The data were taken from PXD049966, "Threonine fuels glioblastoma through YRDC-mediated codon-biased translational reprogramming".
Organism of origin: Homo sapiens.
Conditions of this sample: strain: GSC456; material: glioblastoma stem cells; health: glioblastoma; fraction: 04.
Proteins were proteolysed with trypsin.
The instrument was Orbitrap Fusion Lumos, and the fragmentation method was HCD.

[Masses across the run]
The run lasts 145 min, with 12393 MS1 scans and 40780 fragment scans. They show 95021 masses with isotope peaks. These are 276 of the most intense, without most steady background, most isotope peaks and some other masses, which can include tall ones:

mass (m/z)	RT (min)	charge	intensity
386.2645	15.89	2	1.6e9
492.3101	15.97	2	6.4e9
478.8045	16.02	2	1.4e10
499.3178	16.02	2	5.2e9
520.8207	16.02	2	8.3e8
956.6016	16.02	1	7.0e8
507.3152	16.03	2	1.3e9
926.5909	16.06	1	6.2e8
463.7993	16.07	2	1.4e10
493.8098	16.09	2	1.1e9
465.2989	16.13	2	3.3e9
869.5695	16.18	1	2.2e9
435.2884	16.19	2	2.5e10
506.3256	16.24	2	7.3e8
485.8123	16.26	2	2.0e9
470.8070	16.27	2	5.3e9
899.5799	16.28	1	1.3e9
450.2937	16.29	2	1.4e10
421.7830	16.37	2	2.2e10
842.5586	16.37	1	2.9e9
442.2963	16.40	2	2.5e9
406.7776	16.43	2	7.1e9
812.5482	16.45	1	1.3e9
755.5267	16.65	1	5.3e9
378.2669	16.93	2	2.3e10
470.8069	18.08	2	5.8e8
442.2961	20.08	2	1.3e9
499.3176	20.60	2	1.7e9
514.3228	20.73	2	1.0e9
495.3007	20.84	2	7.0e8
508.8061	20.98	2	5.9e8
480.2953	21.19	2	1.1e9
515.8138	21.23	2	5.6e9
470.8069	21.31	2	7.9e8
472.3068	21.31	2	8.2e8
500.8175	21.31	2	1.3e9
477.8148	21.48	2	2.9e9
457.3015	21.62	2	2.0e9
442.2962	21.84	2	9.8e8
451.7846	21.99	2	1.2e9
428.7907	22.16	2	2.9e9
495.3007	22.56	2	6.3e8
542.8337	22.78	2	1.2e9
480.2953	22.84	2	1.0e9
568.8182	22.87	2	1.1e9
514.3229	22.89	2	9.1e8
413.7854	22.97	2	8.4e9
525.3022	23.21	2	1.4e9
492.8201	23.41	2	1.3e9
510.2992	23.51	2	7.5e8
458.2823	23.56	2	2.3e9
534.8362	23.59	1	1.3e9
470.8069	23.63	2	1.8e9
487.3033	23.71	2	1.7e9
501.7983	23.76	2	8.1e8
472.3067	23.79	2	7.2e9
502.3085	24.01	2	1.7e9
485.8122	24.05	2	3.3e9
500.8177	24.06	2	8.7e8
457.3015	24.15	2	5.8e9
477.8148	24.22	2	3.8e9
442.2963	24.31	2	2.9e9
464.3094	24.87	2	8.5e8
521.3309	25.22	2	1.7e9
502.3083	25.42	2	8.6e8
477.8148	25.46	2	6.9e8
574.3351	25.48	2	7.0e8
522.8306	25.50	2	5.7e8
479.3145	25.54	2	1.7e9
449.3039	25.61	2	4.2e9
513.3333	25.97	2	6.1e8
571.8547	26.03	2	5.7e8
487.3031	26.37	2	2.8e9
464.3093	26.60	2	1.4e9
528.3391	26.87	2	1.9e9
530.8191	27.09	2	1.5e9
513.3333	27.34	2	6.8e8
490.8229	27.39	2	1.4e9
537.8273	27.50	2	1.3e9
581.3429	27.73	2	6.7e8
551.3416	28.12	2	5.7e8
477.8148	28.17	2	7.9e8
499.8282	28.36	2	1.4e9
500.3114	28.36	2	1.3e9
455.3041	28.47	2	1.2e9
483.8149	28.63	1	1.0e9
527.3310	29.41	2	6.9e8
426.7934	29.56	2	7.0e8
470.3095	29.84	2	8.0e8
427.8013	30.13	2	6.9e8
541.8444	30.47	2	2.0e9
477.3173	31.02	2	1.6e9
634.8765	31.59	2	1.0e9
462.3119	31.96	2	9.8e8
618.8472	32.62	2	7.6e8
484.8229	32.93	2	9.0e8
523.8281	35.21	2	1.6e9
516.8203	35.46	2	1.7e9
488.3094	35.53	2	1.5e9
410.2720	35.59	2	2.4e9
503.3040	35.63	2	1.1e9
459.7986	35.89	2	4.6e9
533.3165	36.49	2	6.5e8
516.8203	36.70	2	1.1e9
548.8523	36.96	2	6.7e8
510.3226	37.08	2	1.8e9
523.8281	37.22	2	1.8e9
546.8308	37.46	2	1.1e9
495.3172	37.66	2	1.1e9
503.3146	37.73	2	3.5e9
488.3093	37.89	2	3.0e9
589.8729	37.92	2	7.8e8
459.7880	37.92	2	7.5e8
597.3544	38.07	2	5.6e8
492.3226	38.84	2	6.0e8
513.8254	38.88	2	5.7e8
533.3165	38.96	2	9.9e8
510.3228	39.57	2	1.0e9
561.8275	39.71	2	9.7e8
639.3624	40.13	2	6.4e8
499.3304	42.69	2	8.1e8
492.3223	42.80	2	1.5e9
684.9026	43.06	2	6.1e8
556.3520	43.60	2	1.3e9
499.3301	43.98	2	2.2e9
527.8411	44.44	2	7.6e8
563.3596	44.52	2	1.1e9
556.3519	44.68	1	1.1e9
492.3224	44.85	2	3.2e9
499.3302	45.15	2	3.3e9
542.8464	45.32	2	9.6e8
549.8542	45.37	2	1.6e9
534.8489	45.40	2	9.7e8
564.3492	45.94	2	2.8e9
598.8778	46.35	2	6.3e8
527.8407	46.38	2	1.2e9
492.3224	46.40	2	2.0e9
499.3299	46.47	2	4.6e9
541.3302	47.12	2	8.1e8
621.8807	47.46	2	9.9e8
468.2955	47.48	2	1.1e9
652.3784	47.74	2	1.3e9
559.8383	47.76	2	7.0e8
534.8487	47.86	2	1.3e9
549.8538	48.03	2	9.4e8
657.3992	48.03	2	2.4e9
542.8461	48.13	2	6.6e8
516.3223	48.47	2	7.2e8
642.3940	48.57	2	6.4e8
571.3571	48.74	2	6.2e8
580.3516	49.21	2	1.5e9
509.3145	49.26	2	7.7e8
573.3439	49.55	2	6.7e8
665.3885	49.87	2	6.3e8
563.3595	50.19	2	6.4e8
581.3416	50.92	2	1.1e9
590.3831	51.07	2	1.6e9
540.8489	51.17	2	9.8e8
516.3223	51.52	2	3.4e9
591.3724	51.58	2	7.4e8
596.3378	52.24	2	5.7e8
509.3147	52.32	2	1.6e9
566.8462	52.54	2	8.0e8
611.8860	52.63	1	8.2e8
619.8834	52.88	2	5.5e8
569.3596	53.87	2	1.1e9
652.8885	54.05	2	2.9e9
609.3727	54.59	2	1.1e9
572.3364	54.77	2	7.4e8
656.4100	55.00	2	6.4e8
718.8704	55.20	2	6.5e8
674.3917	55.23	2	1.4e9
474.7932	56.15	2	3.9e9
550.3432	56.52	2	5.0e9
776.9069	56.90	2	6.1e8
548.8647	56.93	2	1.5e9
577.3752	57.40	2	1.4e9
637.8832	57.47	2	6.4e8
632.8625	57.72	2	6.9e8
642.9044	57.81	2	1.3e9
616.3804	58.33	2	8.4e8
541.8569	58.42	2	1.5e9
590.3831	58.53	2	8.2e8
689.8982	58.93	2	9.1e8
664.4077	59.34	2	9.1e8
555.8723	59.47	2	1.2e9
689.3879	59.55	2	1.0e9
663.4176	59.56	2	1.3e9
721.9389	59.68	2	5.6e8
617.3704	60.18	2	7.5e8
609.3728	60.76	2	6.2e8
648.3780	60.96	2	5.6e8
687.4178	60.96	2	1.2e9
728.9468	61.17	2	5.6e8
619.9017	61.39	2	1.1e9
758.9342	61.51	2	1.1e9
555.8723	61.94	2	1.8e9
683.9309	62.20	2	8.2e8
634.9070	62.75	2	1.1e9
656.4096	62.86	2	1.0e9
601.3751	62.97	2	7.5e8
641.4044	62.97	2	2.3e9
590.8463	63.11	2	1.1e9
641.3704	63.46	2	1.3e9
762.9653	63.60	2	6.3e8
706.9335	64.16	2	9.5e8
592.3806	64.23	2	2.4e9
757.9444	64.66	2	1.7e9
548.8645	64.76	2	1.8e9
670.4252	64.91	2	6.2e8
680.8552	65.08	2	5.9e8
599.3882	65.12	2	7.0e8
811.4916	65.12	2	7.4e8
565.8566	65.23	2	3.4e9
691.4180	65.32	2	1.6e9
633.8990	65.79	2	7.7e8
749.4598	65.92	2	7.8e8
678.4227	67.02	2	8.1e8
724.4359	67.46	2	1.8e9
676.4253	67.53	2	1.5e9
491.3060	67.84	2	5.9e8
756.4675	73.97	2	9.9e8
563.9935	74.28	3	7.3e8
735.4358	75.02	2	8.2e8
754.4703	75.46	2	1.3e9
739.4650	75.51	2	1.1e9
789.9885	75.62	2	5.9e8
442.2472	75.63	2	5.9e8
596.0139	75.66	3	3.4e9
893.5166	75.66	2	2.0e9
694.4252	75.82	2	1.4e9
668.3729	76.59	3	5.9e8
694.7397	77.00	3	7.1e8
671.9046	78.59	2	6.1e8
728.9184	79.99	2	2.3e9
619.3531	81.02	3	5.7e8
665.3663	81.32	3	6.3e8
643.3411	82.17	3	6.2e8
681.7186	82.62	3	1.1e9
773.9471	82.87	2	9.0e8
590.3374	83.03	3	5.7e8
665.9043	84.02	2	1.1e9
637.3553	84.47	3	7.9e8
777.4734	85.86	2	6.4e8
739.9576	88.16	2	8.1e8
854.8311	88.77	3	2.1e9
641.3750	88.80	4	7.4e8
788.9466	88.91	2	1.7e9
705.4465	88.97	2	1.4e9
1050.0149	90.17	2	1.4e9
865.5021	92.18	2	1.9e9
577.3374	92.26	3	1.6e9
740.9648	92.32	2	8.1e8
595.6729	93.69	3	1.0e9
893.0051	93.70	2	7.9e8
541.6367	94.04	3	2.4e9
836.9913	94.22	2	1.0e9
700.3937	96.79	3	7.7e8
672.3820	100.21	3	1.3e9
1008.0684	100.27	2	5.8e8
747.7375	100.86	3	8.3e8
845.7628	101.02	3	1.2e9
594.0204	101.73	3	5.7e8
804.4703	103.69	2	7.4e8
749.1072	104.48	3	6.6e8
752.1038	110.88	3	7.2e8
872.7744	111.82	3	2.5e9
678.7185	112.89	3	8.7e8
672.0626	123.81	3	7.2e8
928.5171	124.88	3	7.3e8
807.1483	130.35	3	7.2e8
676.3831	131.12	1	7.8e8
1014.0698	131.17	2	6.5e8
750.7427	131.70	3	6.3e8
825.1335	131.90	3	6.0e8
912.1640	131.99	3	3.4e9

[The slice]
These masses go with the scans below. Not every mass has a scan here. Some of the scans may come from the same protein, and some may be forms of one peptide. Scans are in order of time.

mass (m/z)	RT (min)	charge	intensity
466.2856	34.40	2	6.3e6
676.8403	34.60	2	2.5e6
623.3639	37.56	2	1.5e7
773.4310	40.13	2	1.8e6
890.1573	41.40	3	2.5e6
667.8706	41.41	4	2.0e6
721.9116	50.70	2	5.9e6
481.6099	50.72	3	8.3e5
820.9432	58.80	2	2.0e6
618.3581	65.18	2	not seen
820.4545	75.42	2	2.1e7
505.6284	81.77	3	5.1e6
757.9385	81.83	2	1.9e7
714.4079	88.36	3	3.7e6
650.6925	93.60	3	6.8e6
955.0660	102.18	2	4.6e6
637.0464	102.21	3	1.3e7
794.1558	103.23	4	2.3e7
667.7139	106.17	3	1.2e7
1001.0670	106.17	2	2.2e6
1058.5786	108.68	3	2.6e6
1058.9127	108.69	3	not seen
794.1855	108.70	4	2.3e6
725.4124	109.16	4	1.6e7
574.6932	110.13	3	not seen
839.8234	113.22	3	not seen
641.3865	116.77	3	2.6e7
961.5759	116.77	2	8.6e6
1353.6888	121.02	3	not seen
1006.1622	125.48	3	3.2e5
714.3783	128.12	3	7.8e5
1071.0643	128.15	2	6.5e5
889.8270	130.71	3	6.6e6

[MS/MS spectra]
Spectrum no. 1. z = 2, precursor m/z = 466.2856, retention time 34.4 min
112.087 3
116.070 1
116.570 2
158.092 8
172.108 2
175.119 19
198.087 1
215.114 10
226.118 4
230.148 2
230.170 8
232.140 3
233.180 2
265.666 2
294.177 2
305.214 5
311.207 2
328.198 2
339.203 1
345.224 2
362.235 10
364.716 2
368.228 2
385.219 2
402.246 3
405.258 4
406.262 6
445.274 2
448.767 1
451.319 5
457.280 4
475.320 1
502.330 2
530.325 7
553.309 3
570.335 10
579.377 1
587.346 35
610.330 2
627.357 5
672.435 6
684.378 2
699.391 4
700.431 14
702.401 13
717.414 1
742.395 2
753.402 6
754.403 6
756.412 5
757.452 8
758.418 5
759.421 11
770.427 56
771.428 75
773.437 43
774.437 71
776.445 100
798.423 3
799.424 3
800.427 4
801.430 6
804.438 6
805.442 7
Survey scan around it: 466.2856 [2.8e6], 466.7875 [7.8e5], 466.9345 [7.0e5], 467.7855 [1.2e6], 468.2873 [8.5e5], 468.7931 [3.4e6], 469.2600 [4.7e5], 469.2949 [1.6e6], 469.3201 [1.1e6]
Best candidate: [TMTpro]-GPAGIGR (confidence 0.70); alternatively [TMTpro]-GPAGLGR (confidence 0.30)
Mass alone cannot separate the I and L versions.
What each peak is for the first candidate:
112.087: Imm-R-17
158.092: y(1)-17
175.119: y(1)
215.114: y(2)-17
226.118: internal PAG
232.140: y(2)
305.214: intact tag
328.198: y(3)-17
339.203: internal PAGI
345.224: y(3)
362.235: b(1)
385.219: y(4)-17
402.246: y(4)
457.280: prec-18^2
502.330: a(3)
530.325: b(3)
553.309: y(6)-17
570.335: y(6)
587.346: b(4)
672.435: a(5)
700.431: b(5)
757.452: b(6)

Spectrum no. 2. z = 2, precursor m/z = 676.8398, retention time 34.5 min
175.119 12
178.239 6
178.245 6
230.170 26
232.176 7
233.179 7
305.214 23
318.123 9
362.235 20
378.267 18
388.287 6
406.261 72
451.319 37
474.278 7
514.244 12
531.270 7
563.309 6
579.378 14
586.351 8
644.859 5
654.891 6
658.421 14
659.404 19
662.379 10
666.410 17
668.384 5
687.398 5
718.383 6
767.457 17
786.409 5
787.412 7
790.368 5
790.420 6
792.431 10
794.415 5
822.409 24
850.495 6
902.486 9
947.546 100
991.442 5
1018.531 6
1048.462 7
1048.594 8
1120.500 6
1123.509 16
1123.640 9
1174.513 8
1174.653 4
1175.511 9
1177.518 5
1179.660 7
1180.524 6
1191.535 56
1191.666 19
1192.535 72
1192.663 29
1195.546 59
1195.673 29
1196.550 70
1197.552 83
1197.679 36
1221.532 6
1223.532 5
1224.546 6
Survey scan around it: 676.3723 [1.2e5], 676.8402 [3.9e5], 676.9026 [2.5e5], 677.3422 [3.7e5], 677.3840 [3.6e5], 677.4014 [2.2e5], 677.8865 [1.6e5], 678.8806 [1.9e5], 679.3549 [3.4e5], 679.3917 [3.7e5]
Best candidate: [TMTpro]-GGGSVC[Carbamidomethyl]PVC[Carbamidomethyl]R (confidence 0.90)
What each peak is:
175.119: y(1)
305.214: intact tag
318.123: y(2)-17
362.235: b(1)
514.244: y(4)-17
531.270: y(4)
563.309: b(4)
662.379: b(5)
790.368: y(6)
794.415: a(6)
822.409: b(6)
991.442: y(9)
1018.531: b(8)

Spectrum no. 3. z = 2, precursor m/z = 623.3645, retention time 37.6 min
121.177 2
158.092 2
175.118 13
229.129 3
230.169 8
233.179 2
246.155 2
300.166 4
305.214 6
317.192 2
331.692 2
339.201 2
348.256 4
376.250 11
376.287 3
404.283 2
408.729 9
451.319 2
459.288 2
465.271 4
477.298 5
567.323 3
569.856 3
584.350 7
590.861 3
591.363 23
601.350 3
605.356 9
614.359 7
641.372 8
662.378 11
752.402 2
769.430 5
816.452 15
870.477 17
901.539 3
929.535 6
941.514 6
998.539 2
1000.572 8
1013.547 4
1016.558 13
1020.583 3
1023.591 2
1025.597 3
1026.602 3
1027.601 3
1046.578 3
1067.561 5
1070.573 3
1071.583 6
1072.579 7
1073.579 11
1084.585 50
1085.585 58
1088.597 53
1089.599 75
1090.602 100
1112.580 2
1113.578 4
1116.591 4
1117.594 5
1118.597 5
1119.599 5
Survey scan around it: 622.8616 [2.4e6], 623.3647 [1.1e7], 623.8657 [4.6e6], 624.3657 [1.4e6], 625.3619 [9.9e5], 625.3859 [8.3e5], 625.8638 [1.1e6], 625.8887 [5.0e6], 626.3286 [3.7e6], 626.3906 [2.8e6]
Best candidate: [TMTpro]-ATQGPGLAAR (confidence 0.99)
What each peak is:
158.092: y(1)-17
175.118: y(1)
229.129: y(2)-17
246.155: y(2)
300.166: y(3)-17
305.214: intact tag
317.192: y(3)
339.201: internal PGLA
348.256: a(1)
376.250: b(1)
459.288: b(2)-18
477.298: b(2)
567.323: y(6)-17
584.350: y(6)
605.356: b(3)
614.359: prec-18^2
641.372: y(7)
662.378: b(4)
752.402: y(8)-17
769.430: y(8)
816.452: b(6)
870.477: y(9)
901.539: a(7)
929.535: b(7)
1000.572: b(8)

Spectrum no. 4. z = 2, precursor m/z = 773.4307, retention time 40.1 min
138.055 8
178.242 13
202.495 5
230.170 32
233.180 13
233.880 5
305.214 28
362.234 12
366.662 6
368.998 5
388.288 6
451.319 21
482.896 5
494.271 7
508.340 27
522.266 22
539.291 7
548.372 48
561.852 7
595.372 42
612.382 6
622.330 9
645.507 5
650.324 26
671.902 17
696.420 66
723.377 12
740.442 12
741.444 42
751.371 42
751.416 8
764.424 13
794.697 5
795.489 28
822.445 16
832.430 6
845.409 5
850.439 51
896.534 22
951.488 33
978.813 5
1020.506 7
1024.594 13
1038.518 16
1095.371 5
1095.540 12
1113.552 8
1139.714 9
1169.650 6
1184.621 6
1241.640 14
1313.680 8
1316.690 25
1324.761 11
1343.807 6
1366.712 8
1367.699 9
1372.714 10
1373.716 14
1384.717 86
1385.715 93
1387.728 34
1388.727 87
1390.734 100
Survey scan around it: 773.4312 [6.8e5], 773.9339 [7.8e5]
Best candidate: [TMTpro]-GC[Carbamidomethyl]QTVTSGK[TMTpro] (confidence 0.99)
What each peak is:
305.214: intact tag
362.234: b(1)
451.319: y(1)
494.271: a(2)
508.340: y(2)
522.266: b(2)
595.372: y(3)
622.330: a(3)
650.324: b(3)
696.420: y(4)
723.377: a(4)
751.371: b(4)
764.424: prec-18^2
795.489: y(5)
822.445: a(5)
832.430: b(5)-18
850.439: b(5)
896.534: y(6)
951.488: b(6)
1020.506: b(7)-18
1024.594: y(7)
1038.518: b(7)
1095.540: b(8)
1184.621: y(8)

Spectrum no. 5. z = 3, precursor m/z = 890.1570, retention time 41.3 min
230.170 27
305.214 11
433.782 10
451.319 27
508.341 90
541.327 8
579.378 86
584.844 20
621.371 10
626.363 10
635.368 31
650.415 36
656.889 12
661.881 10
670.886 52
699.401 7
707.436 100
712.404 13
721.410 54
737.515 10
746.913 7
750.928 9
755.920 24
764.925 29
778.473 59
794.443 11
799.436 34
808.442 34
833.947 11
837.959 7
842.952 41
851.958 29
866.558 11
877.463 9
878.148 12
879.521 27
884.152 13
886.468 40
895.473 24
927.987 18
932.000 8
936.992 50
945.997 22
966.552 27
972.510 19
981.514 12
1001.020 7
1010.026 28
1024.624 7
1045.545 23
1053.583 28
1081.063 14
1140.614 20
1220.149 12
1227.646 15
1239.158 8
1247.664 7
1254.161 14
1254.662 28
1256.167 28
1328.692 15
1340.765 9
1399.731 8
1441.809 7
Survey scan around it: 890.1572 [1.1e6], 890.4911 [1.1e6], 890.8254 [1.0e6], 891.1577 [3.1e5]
Best candidate: [TMTpro]-K[TMTpro]EGTGSTATSSSSTAGAAGK[TMTpro] (confidence 0.99)
What each peak is:
305.214: intact tag
433.782: b(2)^2
451.319: y(1)
508.341: y(2)
541.327: b(5)^2
579.378: y(3)
584.844: b(6)^2
626.363: b(7)-18^2
635.368: b(7)^2
650.415: y(4)
661.881: b(8)-18^2
670.886: b(8)^2
707.436: y(5)
712.404: b(9)-18^2
721.410: b(9)^2
737.515: b(1)
755.920: b(10)-18^2
764.925: b(10)^2
778.473: y(6)
799.436: b(11)-18^2
808.442: b(11)^2
842.952: b(12)-18^2
851.958: b(12)^2
866.558: b(2)
879.521: y(7)
884.152: prec-18^3
886.468: b(13)-18^2
895.473: b(13)^2
936.992: b(14)-18^2
945.997: b(14)^2
966.552: y(8)
972.510: b(15)-18^2
981.514: b(15)^2
1001.020: b(16)-18^2
1010.026: b(16)^2
1024.624: b(4)
1045.545: b(17)^2
1053.583: y(9)
1081.063: b(18)^2
1140.614: y(10)
1227.646: y(11)
1328.692: y(12)
1340.765: b(8)
1399.731: y(13)
1441.809: b(9)

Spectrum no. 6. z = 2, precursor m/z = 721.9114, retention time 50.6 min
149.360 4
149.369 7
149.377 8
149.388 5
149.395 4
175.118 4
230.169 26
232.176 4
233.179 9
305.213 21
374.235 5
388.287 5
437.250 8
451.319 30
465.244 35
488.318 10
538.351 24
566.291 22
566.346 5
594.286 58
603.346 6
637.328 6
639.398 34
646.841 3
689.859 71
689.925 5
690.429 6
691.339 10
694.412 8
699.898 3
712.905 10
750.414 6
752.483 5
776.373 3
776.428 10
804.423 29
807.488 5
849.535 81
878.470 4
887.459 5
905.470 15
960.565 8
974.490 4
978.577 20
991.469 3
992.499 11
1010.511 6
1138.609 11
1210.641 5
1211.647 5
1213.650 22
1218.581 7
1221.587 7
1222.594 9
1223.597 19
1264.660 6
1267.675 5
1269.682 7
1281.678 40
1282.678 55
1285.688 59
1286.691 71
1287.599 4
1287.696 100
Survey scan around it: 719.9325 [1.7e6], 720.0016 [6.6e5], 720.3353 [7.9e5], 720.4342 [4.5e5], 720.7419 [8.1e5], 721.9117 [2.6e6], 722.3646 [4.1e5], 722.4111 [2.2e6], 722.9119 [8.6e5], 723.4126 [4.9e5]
Best candidate: [TMTpro]-C[Carbamidomethyl]EPITSK[TMTpro] (confidence 0.99)
What each peak is:
305.213: intact tag
437.250: a(1)
451.319: y(1)
465.244: b(1)
538.351: y(2)
566.291: a(2)
594.286: b(2)
639.398: y(3)
691.339: b(3)
712.905: prec-18^2
752.483: y(4)
776.428: a(4)
804.423: b(4)
849.535: y(5)
887.459: b(5)-18
905.470: b(5)
960.565: y(6)-18
974.490: b(6)-18
978.577: y(6)
992.499: b(6)

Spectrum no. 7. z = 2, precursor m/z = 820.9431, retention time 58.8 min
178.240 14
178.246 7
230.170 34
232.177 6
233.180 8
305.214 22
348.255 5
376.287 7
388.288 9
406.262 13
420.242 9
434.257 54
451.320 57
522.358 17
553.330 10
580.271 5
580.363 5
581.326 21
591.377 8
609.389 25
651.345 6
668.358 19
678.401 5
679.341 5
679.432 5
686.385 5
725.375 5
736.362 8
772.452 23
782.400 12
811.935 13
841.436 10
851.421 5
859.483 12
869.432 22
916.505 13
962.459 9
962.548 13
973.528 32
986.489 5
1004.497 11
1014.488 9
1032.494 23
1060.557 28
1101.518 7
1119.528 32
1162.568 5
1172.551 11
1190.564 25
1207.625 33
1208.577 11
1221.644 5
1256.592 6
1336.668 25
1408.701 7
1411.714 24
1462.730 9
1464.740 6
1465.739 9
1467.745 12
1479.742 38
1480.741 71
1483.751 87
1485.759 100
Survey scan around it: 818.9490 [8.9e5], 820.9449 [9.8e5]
Best candidate: [TMTpro]-EFSGGSYSAK[TMTpro] (confidence 0.99)
What each peak is:
305.214: intact tag
406.262: a(1)
434.257: b(1)
451.320: y(1)
522.358: y(2)
553.330: a(2)
581.326: b(2)
591.377: y(3)-18
609.389: y(3)
668.358: b(3)
725.375: b(4)
772.452: y(4)
782.400: b(5)
811.935: prec-18^2
841.436: a(6)
851.421: b(6)-18
859.483: y(5)
869.432: b(6)
916.505: y(6)
973.528: y(7)
1004.497: a(7)
1014.488: b(7)-18
1032.494: b(7)
1060.557: y(8)
1101.518: b(8)-18
1119.528: b(8)
1162.568: a(9)
1172.551: b(9)-18
1190.564: b(9)
1207.625: y(9)

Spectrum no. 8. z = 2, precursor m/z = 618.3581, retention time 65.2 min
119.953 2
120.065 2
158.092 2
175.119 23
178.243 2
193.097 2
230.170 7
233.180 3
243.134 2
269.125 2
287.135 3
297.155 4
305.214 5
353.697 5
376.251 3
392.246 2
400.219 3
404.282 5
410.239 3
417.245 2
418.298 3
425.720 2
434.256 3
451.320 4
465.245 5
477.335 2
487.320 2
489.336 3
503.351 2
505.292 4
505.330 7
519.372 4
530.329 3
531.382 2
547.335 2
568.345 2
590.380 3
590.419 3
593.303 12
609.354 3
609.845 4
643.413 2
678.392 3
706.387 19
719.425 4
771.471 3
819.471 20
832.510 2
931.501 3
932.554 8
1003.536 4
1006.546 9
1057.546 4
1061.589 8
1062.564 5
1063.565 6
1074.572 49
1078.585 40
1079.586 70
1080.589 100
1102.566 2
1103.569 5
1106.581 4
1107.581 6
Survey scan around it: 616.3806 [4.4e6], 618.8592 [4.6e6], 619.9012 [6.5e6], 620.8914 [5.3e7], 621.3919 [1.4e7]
Best candidate: [TMTpro]-C[Carbamidomethyl]QLLLER (confidence 0.99)
What each peak is:
158.092: y(1)-17
175.119: y(1)
287.135: y(2)-17
305.214: intact tag
400.219: y(3)-17
417.245: y(3)
465.245: b(1)
530.329: y(4)
593.303: b(2)
609.354: prec-18^2
609.845: prec-17^2
643.413: y(5)
678.392: a(3)
706.387: b(3)
771.471: y(6)
819.471: b(4)
932.554: b(5)
1061.589: b(6)

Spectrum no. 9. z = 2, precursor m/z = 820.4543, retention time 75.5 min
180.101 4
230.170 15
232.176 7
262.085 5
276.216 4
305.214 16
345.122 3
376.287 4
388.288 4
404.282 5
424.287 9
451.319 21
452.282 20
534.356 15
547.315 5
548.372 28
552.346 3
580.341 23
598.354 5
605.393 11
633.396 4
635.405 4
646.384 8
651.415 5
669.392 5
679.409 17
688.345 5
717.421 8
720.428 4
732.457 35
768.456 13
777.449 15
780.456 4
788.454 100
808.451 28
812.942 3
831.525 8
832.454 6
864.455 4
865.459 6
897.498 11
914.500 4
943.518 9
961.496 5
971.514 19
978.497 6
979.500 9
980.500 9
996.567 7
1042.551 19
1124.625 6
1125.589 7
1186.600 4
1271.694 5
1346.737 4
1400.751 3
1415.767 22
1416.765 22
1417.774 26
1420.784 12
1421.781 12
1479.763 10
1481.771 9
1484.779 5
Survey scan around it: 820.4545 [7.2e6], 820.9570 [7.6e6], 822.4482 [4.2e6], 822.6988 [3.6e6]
Best candidate: [TMTpro]-FQVEYAM[Oxidation]K[TMTpro] (confidence 0.99)
What each peak is:
305.214: intact tag
424.287: a(1)
451.319: y(1)
452.282: b(1)
534.356: y(2)-64
552.346: a(2)
580.341: b(2)
598.354: y(2)
605.393: y(3)-64
651.415: a(3)
669.392: y(3)
679.409: b(3)
768.456: y(4)-64
780.456: a(4)
788.454: prec-64^2
808.451: b(4)
832.454: y(4)
897.498: y(5)-64
943.518: a(5)
961.496: y(5)
971.514: b(5)
996.567: y(6)-64
1042.551: b(6)
1124.625: y(7)-64
1125.589: b(7)-64

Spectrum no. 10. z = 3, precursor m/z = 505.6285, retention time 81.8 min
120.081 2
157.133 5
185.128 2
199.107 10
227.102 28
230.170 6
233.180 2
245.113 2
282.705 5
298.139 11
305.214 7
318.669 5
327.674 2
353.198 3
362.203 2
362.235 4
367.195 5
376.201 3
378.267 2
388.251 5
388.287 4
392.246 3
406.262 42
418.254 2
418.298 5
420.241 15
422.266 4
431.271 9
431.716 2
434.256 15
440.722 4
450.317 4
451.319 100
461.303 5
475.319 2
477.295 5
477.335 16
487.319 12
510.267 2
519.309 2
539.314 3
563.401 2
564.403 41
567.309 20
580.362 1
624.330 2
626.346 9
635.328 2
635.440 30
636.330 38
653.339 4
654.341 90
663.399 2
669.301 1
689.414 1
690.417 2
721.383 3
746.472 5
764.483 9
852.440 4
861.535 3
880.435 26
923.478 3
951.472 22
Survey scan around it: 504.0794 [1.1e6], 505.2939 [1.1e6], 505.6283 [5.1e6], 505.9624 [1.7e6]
Best candidate: [TMTpro]-DFSPEALK[TMTpro] (confidence 0.99)
What each peak is:
120.081: Imm-F
157.133: internal AL-28
185.128: internal AL
199.107: internal PE-28
227.102: internal PE
282.705: y(2)^2
298.139: internal PEA
305.214: intact tag
392.246: a(1)
420.241: b(1)
422.266: y(5)-18^2
431.271: y(5)^2
451.319: y(1)
539.314: a(2)
564.403: y(2)
567.309: b(2)
626.346: a(3)
635.440: y(3)
636.330: b(3)-18
654.341: b(3)
746.472: y(4)-18
764.483: y(4)
852.440: a(5)
861.535: y(5)
880.435: b(5)
923.478: a(6)
951.472: b(6)

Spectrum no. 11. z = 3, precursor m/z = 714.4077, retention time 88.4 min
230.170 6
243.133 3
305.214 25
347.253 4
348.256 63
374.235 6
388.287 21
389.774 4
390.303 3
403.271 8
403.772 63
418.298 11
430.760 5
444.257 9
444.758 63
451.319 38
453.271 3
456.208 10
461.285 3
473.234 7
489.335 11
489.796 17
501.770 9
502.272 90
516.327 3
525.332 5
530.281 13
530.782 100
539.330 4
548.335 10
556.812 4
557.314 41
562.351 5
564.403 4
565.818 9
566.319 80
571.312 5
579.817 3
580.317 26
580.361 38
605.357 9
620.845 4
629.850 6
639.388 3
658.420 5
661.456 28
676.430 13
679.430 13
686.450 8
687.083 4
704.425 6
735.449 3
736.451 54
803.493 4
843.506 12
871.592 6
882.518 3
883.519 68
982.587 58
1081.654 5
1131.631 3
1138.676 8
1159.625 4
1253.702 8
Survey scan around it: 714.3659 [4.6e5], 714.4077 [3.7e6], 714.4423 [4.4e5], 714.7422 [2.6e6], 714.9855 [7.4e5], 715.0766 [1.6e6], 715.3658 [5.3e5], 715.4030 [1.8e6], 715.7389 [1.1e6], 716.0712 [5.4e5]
Best candidate: [TMTpro]-C[Trioxidation]K[TMTpro]DGVVFGVEK[TMTpro] (confidence 0.90)
What each peak is:
305.214: intact tag
444.758: b(2)^2
451.319: y(1)
456.208: b(1)
502.272: b(3)^2
530.782: b(4)^2
548.335: internal K[TMTpro]D
562.351: y(2)-18
571.312: b(5)-18^2
580.317: b(5)^2
580.361: y(2)
605.357: internal K[TMTpro]DG
620.845: b(6)-18^2
629.850: b(6)^2
679.430: y(3)
704.425: internal K[TMTpro]DGV
736.451: y(4)
843.506: y(10)^2
883.519: y(5)
982.587: y(6)
1081.654: y(7)
1131.631: a(5)
1138.676: y(8)
1159.625: b(5)
1253.702: y(9)

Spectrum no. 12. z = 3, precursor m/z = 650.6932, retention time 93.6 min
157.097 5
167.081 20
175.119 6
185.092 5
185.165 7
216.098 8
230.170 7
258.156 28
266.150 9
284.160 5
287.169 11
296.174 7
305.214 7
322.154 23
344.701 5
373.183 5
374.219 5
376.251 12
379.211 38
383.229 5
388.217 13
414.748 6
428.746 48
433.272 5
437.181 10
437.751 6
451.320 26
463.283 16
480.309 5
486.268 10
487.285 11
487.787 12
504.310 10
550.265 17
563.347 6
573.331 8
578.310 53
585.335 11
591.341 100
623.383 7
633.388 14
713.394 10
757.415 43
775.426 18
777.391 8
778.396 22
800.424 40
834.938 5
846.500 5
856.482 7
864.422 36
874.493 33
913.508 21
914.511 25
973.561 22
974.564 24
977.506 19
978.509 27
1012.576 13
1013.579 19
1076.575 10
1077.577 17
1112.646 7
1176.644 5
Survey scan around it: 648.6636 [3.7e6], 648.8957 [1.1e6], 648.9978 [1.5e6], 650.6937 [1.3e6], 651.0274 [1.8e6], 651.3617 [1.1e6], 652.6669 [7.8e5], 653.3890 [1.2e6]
Best candidate: [TMTpro]-ASQPSVVISQVIDM[Oxidation]R (confidence 0.99)
What each peak is:
175.119: y(1)
258.156: y(2)-64
266.150: internal PSV-18
284.160: internal PSV
305.214: intact tag
322.154: y(2)
373.183: y(3)-64
376.251: b(1)
383.229: internal PSVV
437.181: y(3)
463.283: b(2)
486.268: y(4)-64
550.265: y(4)
563.347: a(3)
573.331: b(3)-18
585.335: y(5)-64
591.341: b(3)
713.394: y(6)-64
757.415: b(5)-18
775.426: b(5)
777.391: y(6)
800.424: y(7)-64
846.500: a(6)
856.482: b(6)-18
864.422: y(7)
874.493: b(6)
913.508: y(8)-64
973.561: b(7)
974.564: b(7) iso1
977.506: y(8)
1012.576: y(9)-64
1076.575: y(9)

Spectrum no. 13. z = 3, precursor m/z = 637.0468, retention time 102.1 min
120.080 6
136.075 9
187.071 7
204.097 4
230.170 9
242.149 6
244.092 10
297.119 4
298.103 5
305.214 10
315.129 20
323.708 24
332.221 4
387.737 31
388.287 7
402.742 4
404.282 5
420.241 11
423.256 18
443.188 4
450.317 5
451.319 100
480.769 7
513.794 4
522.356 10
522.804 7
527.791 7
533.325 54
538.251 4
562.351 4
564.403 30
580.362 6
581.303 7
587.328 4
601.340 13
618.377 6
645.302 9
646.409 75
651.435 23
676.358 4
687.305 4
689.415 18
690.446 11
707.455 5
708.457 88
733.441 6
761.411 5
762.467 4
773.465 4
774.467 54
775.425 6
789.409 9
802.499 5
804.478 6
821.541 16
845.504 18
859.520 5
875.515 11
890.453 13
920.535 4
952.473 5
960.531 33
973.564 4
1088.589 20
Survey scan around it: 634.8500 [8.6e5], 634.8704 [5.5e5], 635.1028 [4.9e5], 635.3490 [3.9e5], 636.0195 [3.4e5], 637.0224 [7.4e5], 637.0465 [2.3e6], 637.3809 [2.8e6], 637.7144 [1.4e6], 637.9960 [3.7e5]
Best candidate: [TMTpro]-DLLQADQLGSLK[TMTpro] (confidence 0.99)
What each peak is:
187.071: internal AD
242.149: internal LQ
244.092: internal DQ
305.214: intact tag
315.129: internal QAD
420.241: b(1)
443.188: internal QADQ
451.319: y(1)
533.325: b(2)
564.403: y(2)
646.409: b(3)
651.435: y(3)
690.446: y(4)-18
708.457: y(4)
774.467: b(4)
821.541: y(5)
845.504: b(5)
960.531: b(6)
1088.589: b(7)

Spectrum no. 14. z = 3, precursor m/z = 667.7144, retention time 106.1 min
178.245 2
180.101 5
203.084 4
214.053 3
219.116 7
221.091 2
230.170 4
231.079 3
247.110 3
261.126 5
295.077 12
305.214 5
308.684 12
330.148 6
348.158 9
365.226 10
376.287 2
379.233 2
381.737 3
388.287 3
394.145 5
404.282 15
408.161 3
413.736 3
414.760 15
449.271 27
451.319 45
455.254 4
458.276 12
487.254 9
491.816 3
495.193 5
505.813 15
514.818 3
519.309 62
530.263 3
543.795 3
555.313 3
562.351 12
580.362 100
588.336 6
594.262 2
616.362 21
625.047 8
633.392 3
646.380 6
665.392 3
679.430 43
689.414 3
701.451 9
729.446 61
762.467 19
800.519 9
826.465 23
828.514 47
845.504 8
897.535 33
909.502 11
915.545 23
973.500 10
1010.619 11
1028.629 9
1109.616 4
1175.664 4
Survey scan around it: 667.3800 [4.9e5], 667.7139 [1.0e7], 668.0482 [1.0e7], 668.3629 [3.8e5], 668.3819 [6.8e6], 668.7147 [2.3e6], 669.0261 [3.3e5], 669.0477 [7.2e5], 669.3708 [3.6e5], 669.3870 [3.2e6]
Best candidate: [TMTpro]-VDPLVSLM[Oxidation]M[Oxidation]VEK[TMTpro] (confidence 0.99)
What each peak is:
219.116: internal M[Oxidation]V-28
247.110: internal M[Oxidation]V
261.126: internal LM[Oxidation]
295.077: internal M[Oxidation]M[Oxidation]
305.214: intact tag
330.148: internal SLM[Oxidation]-18
348.158: internal SLM[Oxidation]
376.287: a(1)
381.737: y(4)-64^2
394.145: internal M[Oxidation]M[Oxidation]V
404.282: b(1)
408.161: internal LM[Oxidation]M[Oxidation]
413.736: y(4)^2
451.319: y(1)
455.254: y(5)-64^2
487.254: y(5)^2
495.193: internal SLM[Oxidation]M[Oxidation]
519.309: b(2)
543.795: y(6)^2
562.351: y(2)-18
580.362: y(2)
616.362: b(3)
646.380: prec-64^3
679.430: y(3)
701.451: a(4)
729.446: b(4)
762.467: y(4)-64
800.519: a(5)
826.465: y(4)
828.514: b(5)
897.535: b(6)-18
909.502: y(5)-64
915.545: b(6)
973.500: y(5)
1010.619: b(7)-18
1028.629: b(7)
1109.616: y(7)-64
1175.664: b(8)

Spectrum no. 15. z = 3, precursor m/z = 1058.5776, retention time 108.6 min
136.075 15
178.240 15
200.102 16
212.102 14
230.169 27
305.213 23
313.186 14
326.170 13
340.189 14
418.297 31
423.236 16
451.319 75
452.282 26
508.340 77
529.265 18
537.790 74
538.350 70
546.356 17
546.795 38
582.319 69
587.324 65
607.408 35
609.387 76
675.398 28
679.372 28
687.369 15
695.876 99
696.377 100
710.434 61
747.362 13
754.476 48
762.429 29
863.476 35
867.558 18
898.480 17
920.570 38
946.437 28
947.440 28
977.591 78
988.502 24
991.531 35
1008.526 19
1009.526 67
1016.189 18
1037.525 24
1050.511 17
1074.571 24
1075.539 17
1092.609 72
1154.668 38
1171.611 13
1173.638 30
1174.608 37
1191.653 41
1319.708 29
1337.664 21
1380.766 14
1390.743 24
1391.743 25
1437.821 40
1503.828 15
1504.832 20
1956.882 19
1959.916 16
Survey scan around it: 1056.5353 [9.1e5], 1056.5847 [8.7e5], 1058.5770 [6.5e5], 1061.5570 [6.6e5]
Best candidate: [TMTpro]-LQESTQTVQALQYSTVDGPLTASK[TMTpro] (confidence 0.99)
What each peak is:
136.075: Imm-Y
200.102: internal QA
305.213: intact tag
313.186: internal QAL
418.297: b(1)
451.319: y(1)
538.350: y(2)
546.356: b(2)
609.387: y(3)
675.398: b(3)
710.434: y(4)
762.429: b(4)
863.476: b(5)
920.570: y(6)
977.591: y(7)
991.531: b(6)
1074.571: b(7)-18
1092.609: y(8)
1173.638: b(8)-18
1191.653: b(8)
1319.708: b(9)
1390.743: b(10)
1391.743: b(10) iso1
1503.828: b(11)
1504.832: b(11) iso1

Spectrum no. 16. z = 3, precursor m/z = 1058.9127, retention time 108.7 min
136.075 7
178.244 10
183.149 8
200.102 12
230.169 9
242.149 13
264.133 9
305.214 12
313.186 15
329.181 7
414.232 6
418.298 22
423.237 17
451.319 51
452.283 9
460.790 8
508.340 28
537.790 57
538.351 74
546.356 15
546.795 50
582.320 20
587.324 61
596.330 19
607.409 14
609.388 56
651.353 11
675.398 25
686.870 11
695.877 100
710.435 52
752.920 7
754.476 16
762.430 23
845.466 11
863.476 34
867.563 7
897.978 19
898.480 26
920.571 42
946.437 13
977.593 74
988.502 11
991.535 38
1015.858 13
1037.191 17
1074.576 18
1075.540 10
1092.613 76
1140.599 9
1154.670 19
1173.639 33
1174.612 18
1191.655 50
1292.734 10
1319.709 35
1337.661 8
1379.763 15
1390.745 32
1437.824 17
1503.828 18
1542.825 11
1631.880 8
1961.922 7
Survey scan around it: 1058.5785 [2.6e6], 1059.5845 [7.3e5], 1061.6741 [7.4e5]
Best candidate: [TMTpro]-LQESTQTVQALQYSTVDGPLTASK[TMTpro] isolated at M+1 (confidence 0.99)
What each peak is:
136.075: Imm-Y
200.102: internal QA
242.149: internal LQ
305.214: intact tag
313.186: internal QAL
329.181: internal QTV
418.298: b(1)
451.319: y(1)
460.790: y(6)^2
538.351: y(2)
546.356: b(2)
609.388: y(3)
675.398: b(3)
710.435: y(4)
762.430: b(4)
845.466: b(5)-18
863.476: b(5)
920.571: y(6)
977.593: y(7)
991.535: b(6)
1074.576: b(7)-18
1092.613: y(8)
1173.639: b(8)-18
1191.655: b(8)
1292.734: y(10)
1319.709: b(9)
1379.763: y(11)
1390.745: b(10)
1503.828: b(11)
1542.825: y(12)
1631.880: b(12)

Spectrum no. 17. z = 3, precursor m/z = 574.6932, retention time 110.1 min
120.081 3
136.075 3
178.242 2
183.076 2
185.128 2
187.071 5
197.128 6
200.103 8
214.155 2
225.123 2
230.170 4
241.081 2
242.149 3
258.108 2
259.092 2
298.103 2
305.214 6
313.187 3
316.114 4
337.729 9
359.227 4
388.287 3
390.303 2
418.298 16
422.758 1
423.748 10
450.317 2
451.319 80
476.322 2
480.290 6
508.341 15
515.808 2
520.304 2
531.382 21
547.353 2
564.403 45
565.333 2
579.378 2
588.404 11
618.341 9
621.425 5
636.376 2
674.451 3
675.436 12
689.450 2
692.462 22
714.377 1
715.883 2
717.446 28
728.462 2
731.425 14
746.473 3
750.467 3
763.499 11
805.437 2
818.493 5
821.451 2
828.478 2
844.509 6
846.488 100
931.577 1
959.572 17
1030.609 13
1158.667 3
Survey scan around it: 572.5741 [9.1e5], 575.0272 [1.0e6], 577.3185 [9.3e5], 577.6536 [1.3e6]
Best candidate: [TMTpro]-LIGEELAQLK[TMTpro] (confidence 0.99)
What each peak is:
185.128: internal LA
187.071: internal GE
200.103: internal AQ
214.155: internal QL-28
241.081: internal EE-18
242.149: internal QL
259.092: internal EE
298.103: internal GEE-18
305.214: intact tag
313.187: internal LAQ
316.114: internal GEE
390.303: a(1)
418.298: b(1)
451.319: y(1)
531.382: b(2)
564.403: y(2)
588.404: b(3)
674.451: y(3)-18
675.436: y(3)-17
689.450: a(4)
692.462: y(3)
717.446: b(4)
746.473: y(4)-17
763.499: y(4)
818.493: a(5)
828.478: b(5)-18
846.488: b(5)
931.577: a(6)
959.572: b(6)
1030.609: b(7)
1158.667: b(8)

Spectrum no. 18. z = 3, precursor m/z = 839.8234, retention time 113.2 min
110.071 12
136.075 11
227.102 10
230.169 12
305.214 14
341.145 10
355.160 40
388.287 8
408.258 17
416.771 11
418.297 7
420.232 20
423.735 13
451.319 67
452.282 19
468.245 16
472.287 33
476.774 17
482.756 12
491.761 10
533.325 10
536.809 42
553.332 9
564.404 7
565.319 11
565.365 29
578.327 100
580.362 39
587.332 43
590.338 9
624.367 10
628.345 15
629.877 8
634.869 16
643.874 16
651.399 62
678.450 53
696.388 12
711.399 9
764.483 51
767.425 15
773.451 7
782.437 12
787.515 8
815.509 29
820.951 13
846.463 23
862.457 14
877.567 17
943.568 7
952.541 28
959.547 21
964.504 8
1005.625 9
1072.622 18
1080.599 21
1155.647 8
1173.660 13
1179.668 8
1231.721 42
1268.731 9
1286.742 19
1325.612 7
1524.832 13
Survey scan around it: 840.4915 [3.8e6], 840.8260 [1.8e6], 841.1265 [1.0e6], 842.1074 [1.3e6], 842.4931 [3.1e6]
Best candidate: [TMTpro]-FLLHQETLPEQLLAEK[TMTpro] (confidence 0.99)
What each peak is:
110.071: Imm-H
227.102: internal PE
305.214: intact tag
355.160: internal PEQ
408.258: b(4)^2
451.319: y(1)
452.282: b(1)
468.245: internal LPEQ
472.287: b(5)^2
536.809: b(6)^2
565.365: b(2)
578.327: b(7)-18^2
580.362: y(2)
587.332: b(7)^2
634.869: b(8)-18^2
643.874: b(8)^2
651.399: y(3)
678.450: b(3)
764.483: y(4)
787.515: a(4)
815.509: b(4)
820.951: b(11)^2
877.567: y(5)
943.568: b(5)
1005.625: y(6)
1155.647: b(7)-18
1173.660: b(7)
1231.721: y(8)
1268.731: b(8)-18
1286.742: b(8)

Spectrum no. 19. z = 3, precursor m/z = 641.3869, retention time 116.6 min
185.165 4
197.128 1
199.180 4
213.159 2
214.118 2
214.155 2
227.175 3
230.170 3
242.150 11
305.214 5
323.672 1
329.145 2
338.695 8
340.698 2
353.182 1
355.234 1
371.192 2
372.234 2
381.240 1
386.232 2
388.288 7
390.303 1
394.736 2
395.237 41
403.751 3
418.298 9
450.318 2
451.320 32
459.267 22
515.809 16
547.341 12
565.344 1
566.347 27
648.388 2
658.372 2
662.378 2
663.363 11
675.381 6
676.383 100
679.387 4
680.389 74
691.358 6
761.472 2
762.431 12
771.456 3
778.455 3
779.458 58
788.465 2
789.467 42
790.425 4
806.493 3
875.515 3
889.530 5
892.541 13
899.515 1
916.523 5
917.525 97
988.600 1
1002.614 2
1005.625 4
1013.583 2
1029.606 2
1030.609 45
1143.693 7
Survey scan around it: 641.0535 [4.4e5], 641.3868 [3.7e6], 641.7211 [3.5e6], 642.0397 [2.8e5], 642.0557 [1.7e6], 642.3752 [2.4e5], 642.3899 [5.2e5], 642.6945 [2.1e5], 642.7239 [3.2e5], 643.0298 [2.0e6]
Best candidate: [TMTpro]-IEELQLIVNDK[TMTpro] (confidence 0.99)
What each peak is:
185.165: internal IV-28
199.180: internal LI-28
213.159: internal IV
214.118: internal VN
214.155: internal LQ-28
227.175: internal LI
242.150: internal LQ
305.214: intact tag
329.145: internal VND
340.698: y(3)^2
353.182: internal ELQ-18
355.234: internal LQL
371.192: internal ELQ
390.303: a(1)
418.298: b(1)
451.320: y(1)
547.341: b(2)
566.347: y(2)
648.388: a(3)
658.372: b(3)-18
662.378: y(3)-18
663.363: y(3)-17
676.383: b(3)
680.389: y(3)
761.472: a(4)
762.431: y(4)-17
771.456: b(4)-18
779.458: y(4)
789.467: b(4)
875.515: y(5)-17
889.530: a(5)
892.541: y(5)
899.515: b(5)-18
917.525: b(5)
988.600: y(6)-17
1002.614: a(6)
1005.625: y(6)
1013.583: b(6)-17
1030.609: b(6)
1143.693: b(7)

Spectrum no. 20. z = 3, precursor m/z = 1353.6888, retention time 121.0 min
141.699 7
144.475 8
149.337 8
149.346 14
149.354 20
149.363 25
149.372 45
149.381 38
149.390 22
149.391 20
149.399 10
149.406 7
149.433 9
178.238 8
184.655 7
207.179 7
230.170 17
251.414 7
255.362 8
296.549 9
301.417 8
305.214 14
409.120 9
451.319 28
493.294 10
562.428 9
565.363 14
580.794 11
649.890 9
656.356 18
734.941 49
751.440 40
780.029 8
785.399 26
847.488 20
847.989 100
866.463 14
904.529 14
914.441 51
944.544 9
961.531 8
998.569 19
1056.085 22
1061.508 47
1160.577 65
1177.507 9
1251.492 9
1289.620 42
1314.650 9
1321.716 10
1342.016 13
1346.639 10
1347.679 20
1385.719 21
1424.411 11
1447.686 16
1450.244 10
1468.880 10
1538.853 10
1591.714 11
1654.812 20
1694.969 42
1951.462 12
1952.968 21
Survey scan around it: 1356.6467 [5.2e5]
Best candidate: [TMTpro]-STYEEFVEGTGSLDEDTSLPEGLK[TMTpro]DWNK[TMTpro] (confidence 0.99)
What each peak is:
305.214: intact tag
451.319: y(1)
493.294: b(2)
565.363: y(2)
649.890: y(5)^2
656.356: b(3)
734.941: y(7)^2
751.440: y(3)
785.399: b(4)
847.989: y(9)^2
866.463: y(4)
904.529: y(10)^2
914.441: b(5)
998.569: y(12)^2
1056.085: y(13)^2
1061.508: b(6)
1160.577: b(7)
1289.620: b(8)
1346.639: b(9)
1347.679: prec-18^3
1385.719: y(20)^2
1447.686: b(10)
1450.244: y(21)^2
1468.880: y(7)
1654.812: b(25)^2
1694.969: y(9)

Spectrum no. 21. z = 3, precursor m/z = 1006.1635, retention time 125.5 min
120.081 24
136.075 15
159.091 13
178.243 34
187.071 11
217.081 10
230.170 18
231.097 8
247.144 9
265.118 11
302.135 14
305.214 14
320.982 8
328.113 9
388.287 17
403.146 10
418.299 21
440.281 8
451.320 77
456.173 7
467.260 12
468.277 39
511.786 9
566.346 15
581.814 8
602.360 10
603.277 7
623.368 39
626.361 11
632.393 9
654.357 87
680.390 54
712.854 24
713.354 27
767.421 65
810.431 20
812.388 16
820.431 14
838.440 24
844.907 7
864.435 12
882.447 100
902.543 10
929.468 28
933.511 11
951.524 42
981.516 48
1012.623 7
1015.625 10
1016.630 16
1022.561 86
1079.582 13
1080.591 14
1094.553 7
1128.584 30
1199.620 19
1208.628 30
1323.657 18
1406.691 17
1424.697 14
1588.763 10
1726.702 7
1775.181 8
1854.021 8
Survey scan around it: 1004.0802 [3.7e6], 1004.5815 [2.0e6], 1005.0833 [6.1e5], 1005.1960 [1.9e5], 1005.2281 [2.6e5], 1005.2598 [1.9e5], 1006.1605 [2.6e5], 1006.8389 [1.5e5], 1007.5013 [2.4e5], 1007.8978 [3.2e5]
Best candidate: [TMTpro]-YWPSLAGEDTYTEAFVDSGGDK[TMTpro] (confidence 0.99)
What each peak is:
120.081: Imm-F
136.075: Imm-Y
159.091: Imm-W
187.071: internal GE
217.081: internal DT
231.097: internal TE
247.144: internal FV
265.118: internal TY
302.135: internal TEA
305.214: intact tag
403.146: internal GEDT
440.281: a(1)
451.320: y(1)
468.277: b(1)
566.346: y(2)
623.368: y(3)
626.361: a(2)
654.357: b(2)
680.390: y(4)
767.421: y(5)
820.431: b(4)-18
838.440: b(4)
864.435: y(6)-18
882.447: y(6)
933.511: b(5)-18
951.524: b(5)
981.516: y(7)
1022.561: b(6)
1079.582: b(7)
1080.591: b(7) iso1
1128.584: y(8)
1199.620: y(9)
1208.628: b(8)
1323.657: b(9)
1406.691: b(10)-18
1424.697: b(10)

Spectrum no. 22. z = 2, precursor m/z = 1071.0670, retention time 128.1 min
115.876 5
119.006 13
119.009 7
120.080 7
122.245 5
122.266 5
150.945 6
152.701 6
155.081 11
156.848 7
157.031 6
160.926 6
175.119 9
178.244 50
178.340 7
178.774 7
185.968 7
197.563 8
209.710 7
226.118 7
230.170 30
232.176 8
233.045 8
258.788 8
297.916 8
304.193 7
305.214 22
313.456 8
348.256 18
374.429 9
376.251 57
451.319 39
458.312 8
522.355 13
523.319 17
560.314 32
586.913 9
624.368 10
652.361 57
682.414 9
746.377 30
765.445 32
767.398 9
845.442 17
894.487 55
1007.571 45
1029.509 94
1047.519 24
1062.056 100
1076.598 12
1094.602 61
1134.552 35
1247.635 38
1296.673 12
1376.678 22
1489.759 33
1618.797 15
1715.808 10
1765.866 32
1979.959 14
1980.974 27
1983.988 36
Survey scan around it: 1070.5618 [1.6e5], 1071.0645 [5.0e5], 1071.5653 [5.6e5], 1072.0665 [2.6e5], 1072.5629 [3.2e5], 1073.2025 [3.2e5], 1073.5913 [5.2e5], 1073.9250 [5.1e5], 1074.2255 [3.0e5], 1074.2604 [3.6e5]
Best candidate: [TMTpro]-AFELELSW[Oxidation]VGELTNGR (confidence 0.90)
What each peak is:
120.080: Imm-F
175.119: y(1)
305.214: intact tag
348.256: a(1)
376.251: b(1)
523.319: b(2)
560.314: y(5)
624.368: a(3)
652.361: b(3)
746.377: y(7)
765.445: b(4)
845.442: y(8)
894.487: b(5)
1007.571: b(6)
1029.509: y(9)-18
1047.519: y(9)
1062.056: prec-18^2
1076.598: b(7)-18
1094.602: b(7)
1134.552: y(10)
1247.635: y(11)
1296.673: b(8)
1376.678: y(12)
1489.759: y(13)
1618.797: y(14)
1765.866: y(15)

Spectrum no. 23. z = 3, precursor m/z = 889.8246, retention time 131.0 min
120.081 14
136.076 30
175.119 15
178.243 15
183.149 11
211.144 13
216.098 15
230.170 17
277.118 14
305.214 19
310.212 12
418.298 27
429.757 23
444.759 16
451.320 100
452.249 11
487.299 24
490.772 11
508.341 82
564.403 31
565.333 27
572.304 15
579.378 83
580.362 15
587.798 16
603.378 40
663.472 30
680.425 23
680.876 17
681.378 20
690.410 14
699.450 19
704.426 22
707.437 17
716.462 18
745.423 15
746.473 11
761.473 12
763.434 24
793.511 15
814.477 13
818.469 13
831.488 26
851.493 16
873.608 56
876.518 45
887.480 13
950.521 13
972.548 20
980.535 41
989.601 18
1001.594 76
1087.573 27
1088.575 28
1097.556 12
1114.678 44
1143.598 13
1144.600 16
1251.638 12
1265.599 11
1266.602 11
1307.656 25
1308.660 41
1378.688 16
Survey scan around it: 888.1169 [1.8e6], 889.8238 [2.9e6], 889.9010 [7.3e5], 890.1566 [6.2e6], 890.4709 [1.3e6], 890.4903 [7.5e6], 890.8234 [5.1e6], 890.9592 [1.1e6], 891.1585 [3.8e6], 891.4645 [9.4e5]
Best candidate: [TMTpro]-ANITFEYM[Oxidation]FEEVPIVIK[TMTpro] (confidence 0.99)
What each peak is:
120.081: Imm-F
136.076: Imm-Y
305.214: intact tag
310.212: internal VPI
451.320: y(1)
564.403: y(2)
603.378: b(3)
663.472: y(3)
704.426: b(4)
851.493: b(5)
873.608: y(5)
980.535: b(6)
1143.598: b(7)
1144.600: b(7) iso1

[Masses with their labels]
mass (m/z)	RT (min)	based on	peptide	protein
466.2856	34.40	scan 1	[TMTpro]-GPAGIGR (I or L uncertain)	AFG3L2 (or a close relative)
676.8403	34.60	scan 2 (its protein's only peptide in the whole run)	[TMTpro]-GGGSVC[Carbamidomethyl]PVC[Carbamidomethyl]R	TRIM21 (rests on one peptide)
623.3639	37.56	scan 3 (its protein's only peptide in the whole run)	[TMTpro]-ATQGPGLAAR	LEMD2 (rests on one peptide)
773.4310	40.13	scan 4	[TMTpro]-GC[Carbamidomethyl]QTVTSGK[TMTpro]	CDC42BPA
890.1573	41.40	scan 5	[TMTpro]-K[TMTpro]EGTGSTATSSSSTAGAAGK[TMTpro]	EIF3H
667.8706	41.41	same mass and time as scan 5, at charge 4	[TMTpro]-K[TMTpro]EGTGSTATSSSSTAGAAGK[TMTpro]	EIF3H
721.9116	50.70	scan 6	[TMTpro]-C[Carbamidomethyl]EPITSK[TMTpro]	XPO7
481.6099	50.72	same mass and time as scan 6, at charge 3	[TMTpro]-C[Carbamidomethyl]EPITSK[TMTpro]	XPO7
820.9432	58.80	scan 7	[TMTpro]-EFSGGSYSAK[TMTpro]	CDC42BPA
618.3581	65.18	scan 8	[TMTpro]-C[Carbamidomethyl]QLLLER	XPO7
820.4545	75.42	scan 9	[TMTpro]-FQVEYAM[Oxidation]K[TMTpro]	PSMA3
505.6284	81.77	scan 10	[TMTpro]-DFSPEALK[TMTpro]	EIF3H
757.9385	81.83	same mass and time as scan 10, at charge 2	[TMTpro]-DFSPEALK[TMTpro]	EIF3H
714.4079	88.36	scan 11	[TMTpro]-C[Trioxidation]K[TMTpro]DGVVFGVEK[TMTpro]	PSMA3
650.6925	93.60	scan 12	[TMTpro]-ASQPSVVISQVIDM[Oxidation]R	CDC42BPA
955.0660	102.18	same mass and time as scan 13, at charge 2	[TMTpro]-DLLQADQLGSLK[TMTpro]	NUP133
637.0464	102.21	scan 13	[TMTpro]-DLLQADQLGSLK[TMTpro]	NUP133
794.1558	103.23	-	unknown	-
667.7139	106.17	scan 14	[TMTpro]-VDPLVSLM[Oxidation]M[Oxidation]VEK[TMTpro]	PSMC5
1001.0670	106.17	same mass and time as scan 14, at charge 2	[TMTpro]-VDPLVSLM[Oxidation]M[Oxidation]VEK[TMTpro]	PSMC5
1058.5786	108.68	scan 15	[TMTpro]-LQESTQTVQALQYSTVDGPLTASK[TMTpro]	CDC42BPA
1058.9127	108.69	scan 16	[TMTpro]-LQESTQTVQALQYSTVDGPLTASK[TMTpro] isolated at M+1	CDC42BPA
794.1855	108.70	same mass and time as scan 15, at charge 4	[TMTpro]-LQESTQTVQALQYSTVDGPLTASK[TMTpro]	CDC42BPA
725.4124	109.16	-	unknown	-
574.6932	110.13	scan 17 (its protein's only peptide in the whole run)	[TMTpro]-LIGEELAQLK[TMTpro]	ATXN3 (rests on one peptide)
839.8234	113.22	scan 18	[TMTpro]-FLLHQETLPEQLLAEK[TMTpro]	NUP133
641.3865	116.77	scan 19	[TMTpro]-IEELQLIVNDK[TMTpro]	PSMC5
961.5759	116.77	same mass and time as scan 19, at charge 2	[TMTpro]-IEELQLIVNDK[TMTpro]	PSMC5
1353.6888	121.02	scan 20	[TMTpro]-STYEEFVEGTGSLDEDTSLPEGLK[TMTpro]DWNK[TMTpro]	AFG3L2
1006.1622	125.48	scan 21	[TMTpro]-YWPSLAGEDTYTEAFVDSGGDK[TMTpro]	NUP133
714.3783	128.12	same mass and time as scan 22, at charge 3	[TMTpro]-AFELELSW[Oxidation]VGELTNGR	PSMA3
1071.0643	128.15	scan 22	[TMTpro]-AFELELSW[Oxidation]VGELTNGR	PSMA3
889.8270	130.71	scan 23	[TMTpro]-ANITFEYM[Oxidation]FEEVPIVIK[TMTpro]	EIF3H

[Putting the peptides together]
- Scans 1 and 20: 2 peptides of Mitochondrial inner membrane m-AAA protease component AFG3L2 (AFG3L2, Q9Y4W6). These scans cover residues 274-280 and 754-781 of its 797 residues. 1 of the peptides could also come from a close relative.
- Scans 4, 7, 12, 15 and 16: 4 peptides of Serine/threonine-protein kinase MRCK alpha (CDC42BPA, Q5VT25). These scans cover residues 462-485, 1123-1137, 1313-1321 and 1649-1658 of its 1732 residues.
- Scans 5, 10 and 23: 3 peptides of Eukaryotic translation initiation factor 3 subunit H (EIF3H, O15372). These scans cover residues 5-24, 181-188 and 190-206 of its 352 residues.
- Scans 6 and 8: 2 peptides of Exportin-7 (XPO7, Q9UIA9). These scans cover residues 47-53 and 606-612 of its 1087 residues.
- Scans 9, 11 and 22: 3 peptides of Proteasome subunit alpha type-3 (PSMA3, P25788). These scans cover residues 22-29, 42-52 and 209-224 of its 255 residues.
- Scans 13, 18 and 21: 3 peptides of Nuclear pore complex protein Nup133 (NUP133, Q8WUM0). These scans cover residues 186-207, 1001-1016 and 1124-1135 of its 1156 residues.
- Scans 14 and 19: 2 peptides of 26S proteasome regulatory subunit 8 (PSMC5, P62195). These scans cover residues 28-38 and 131-142 of its 406 residues.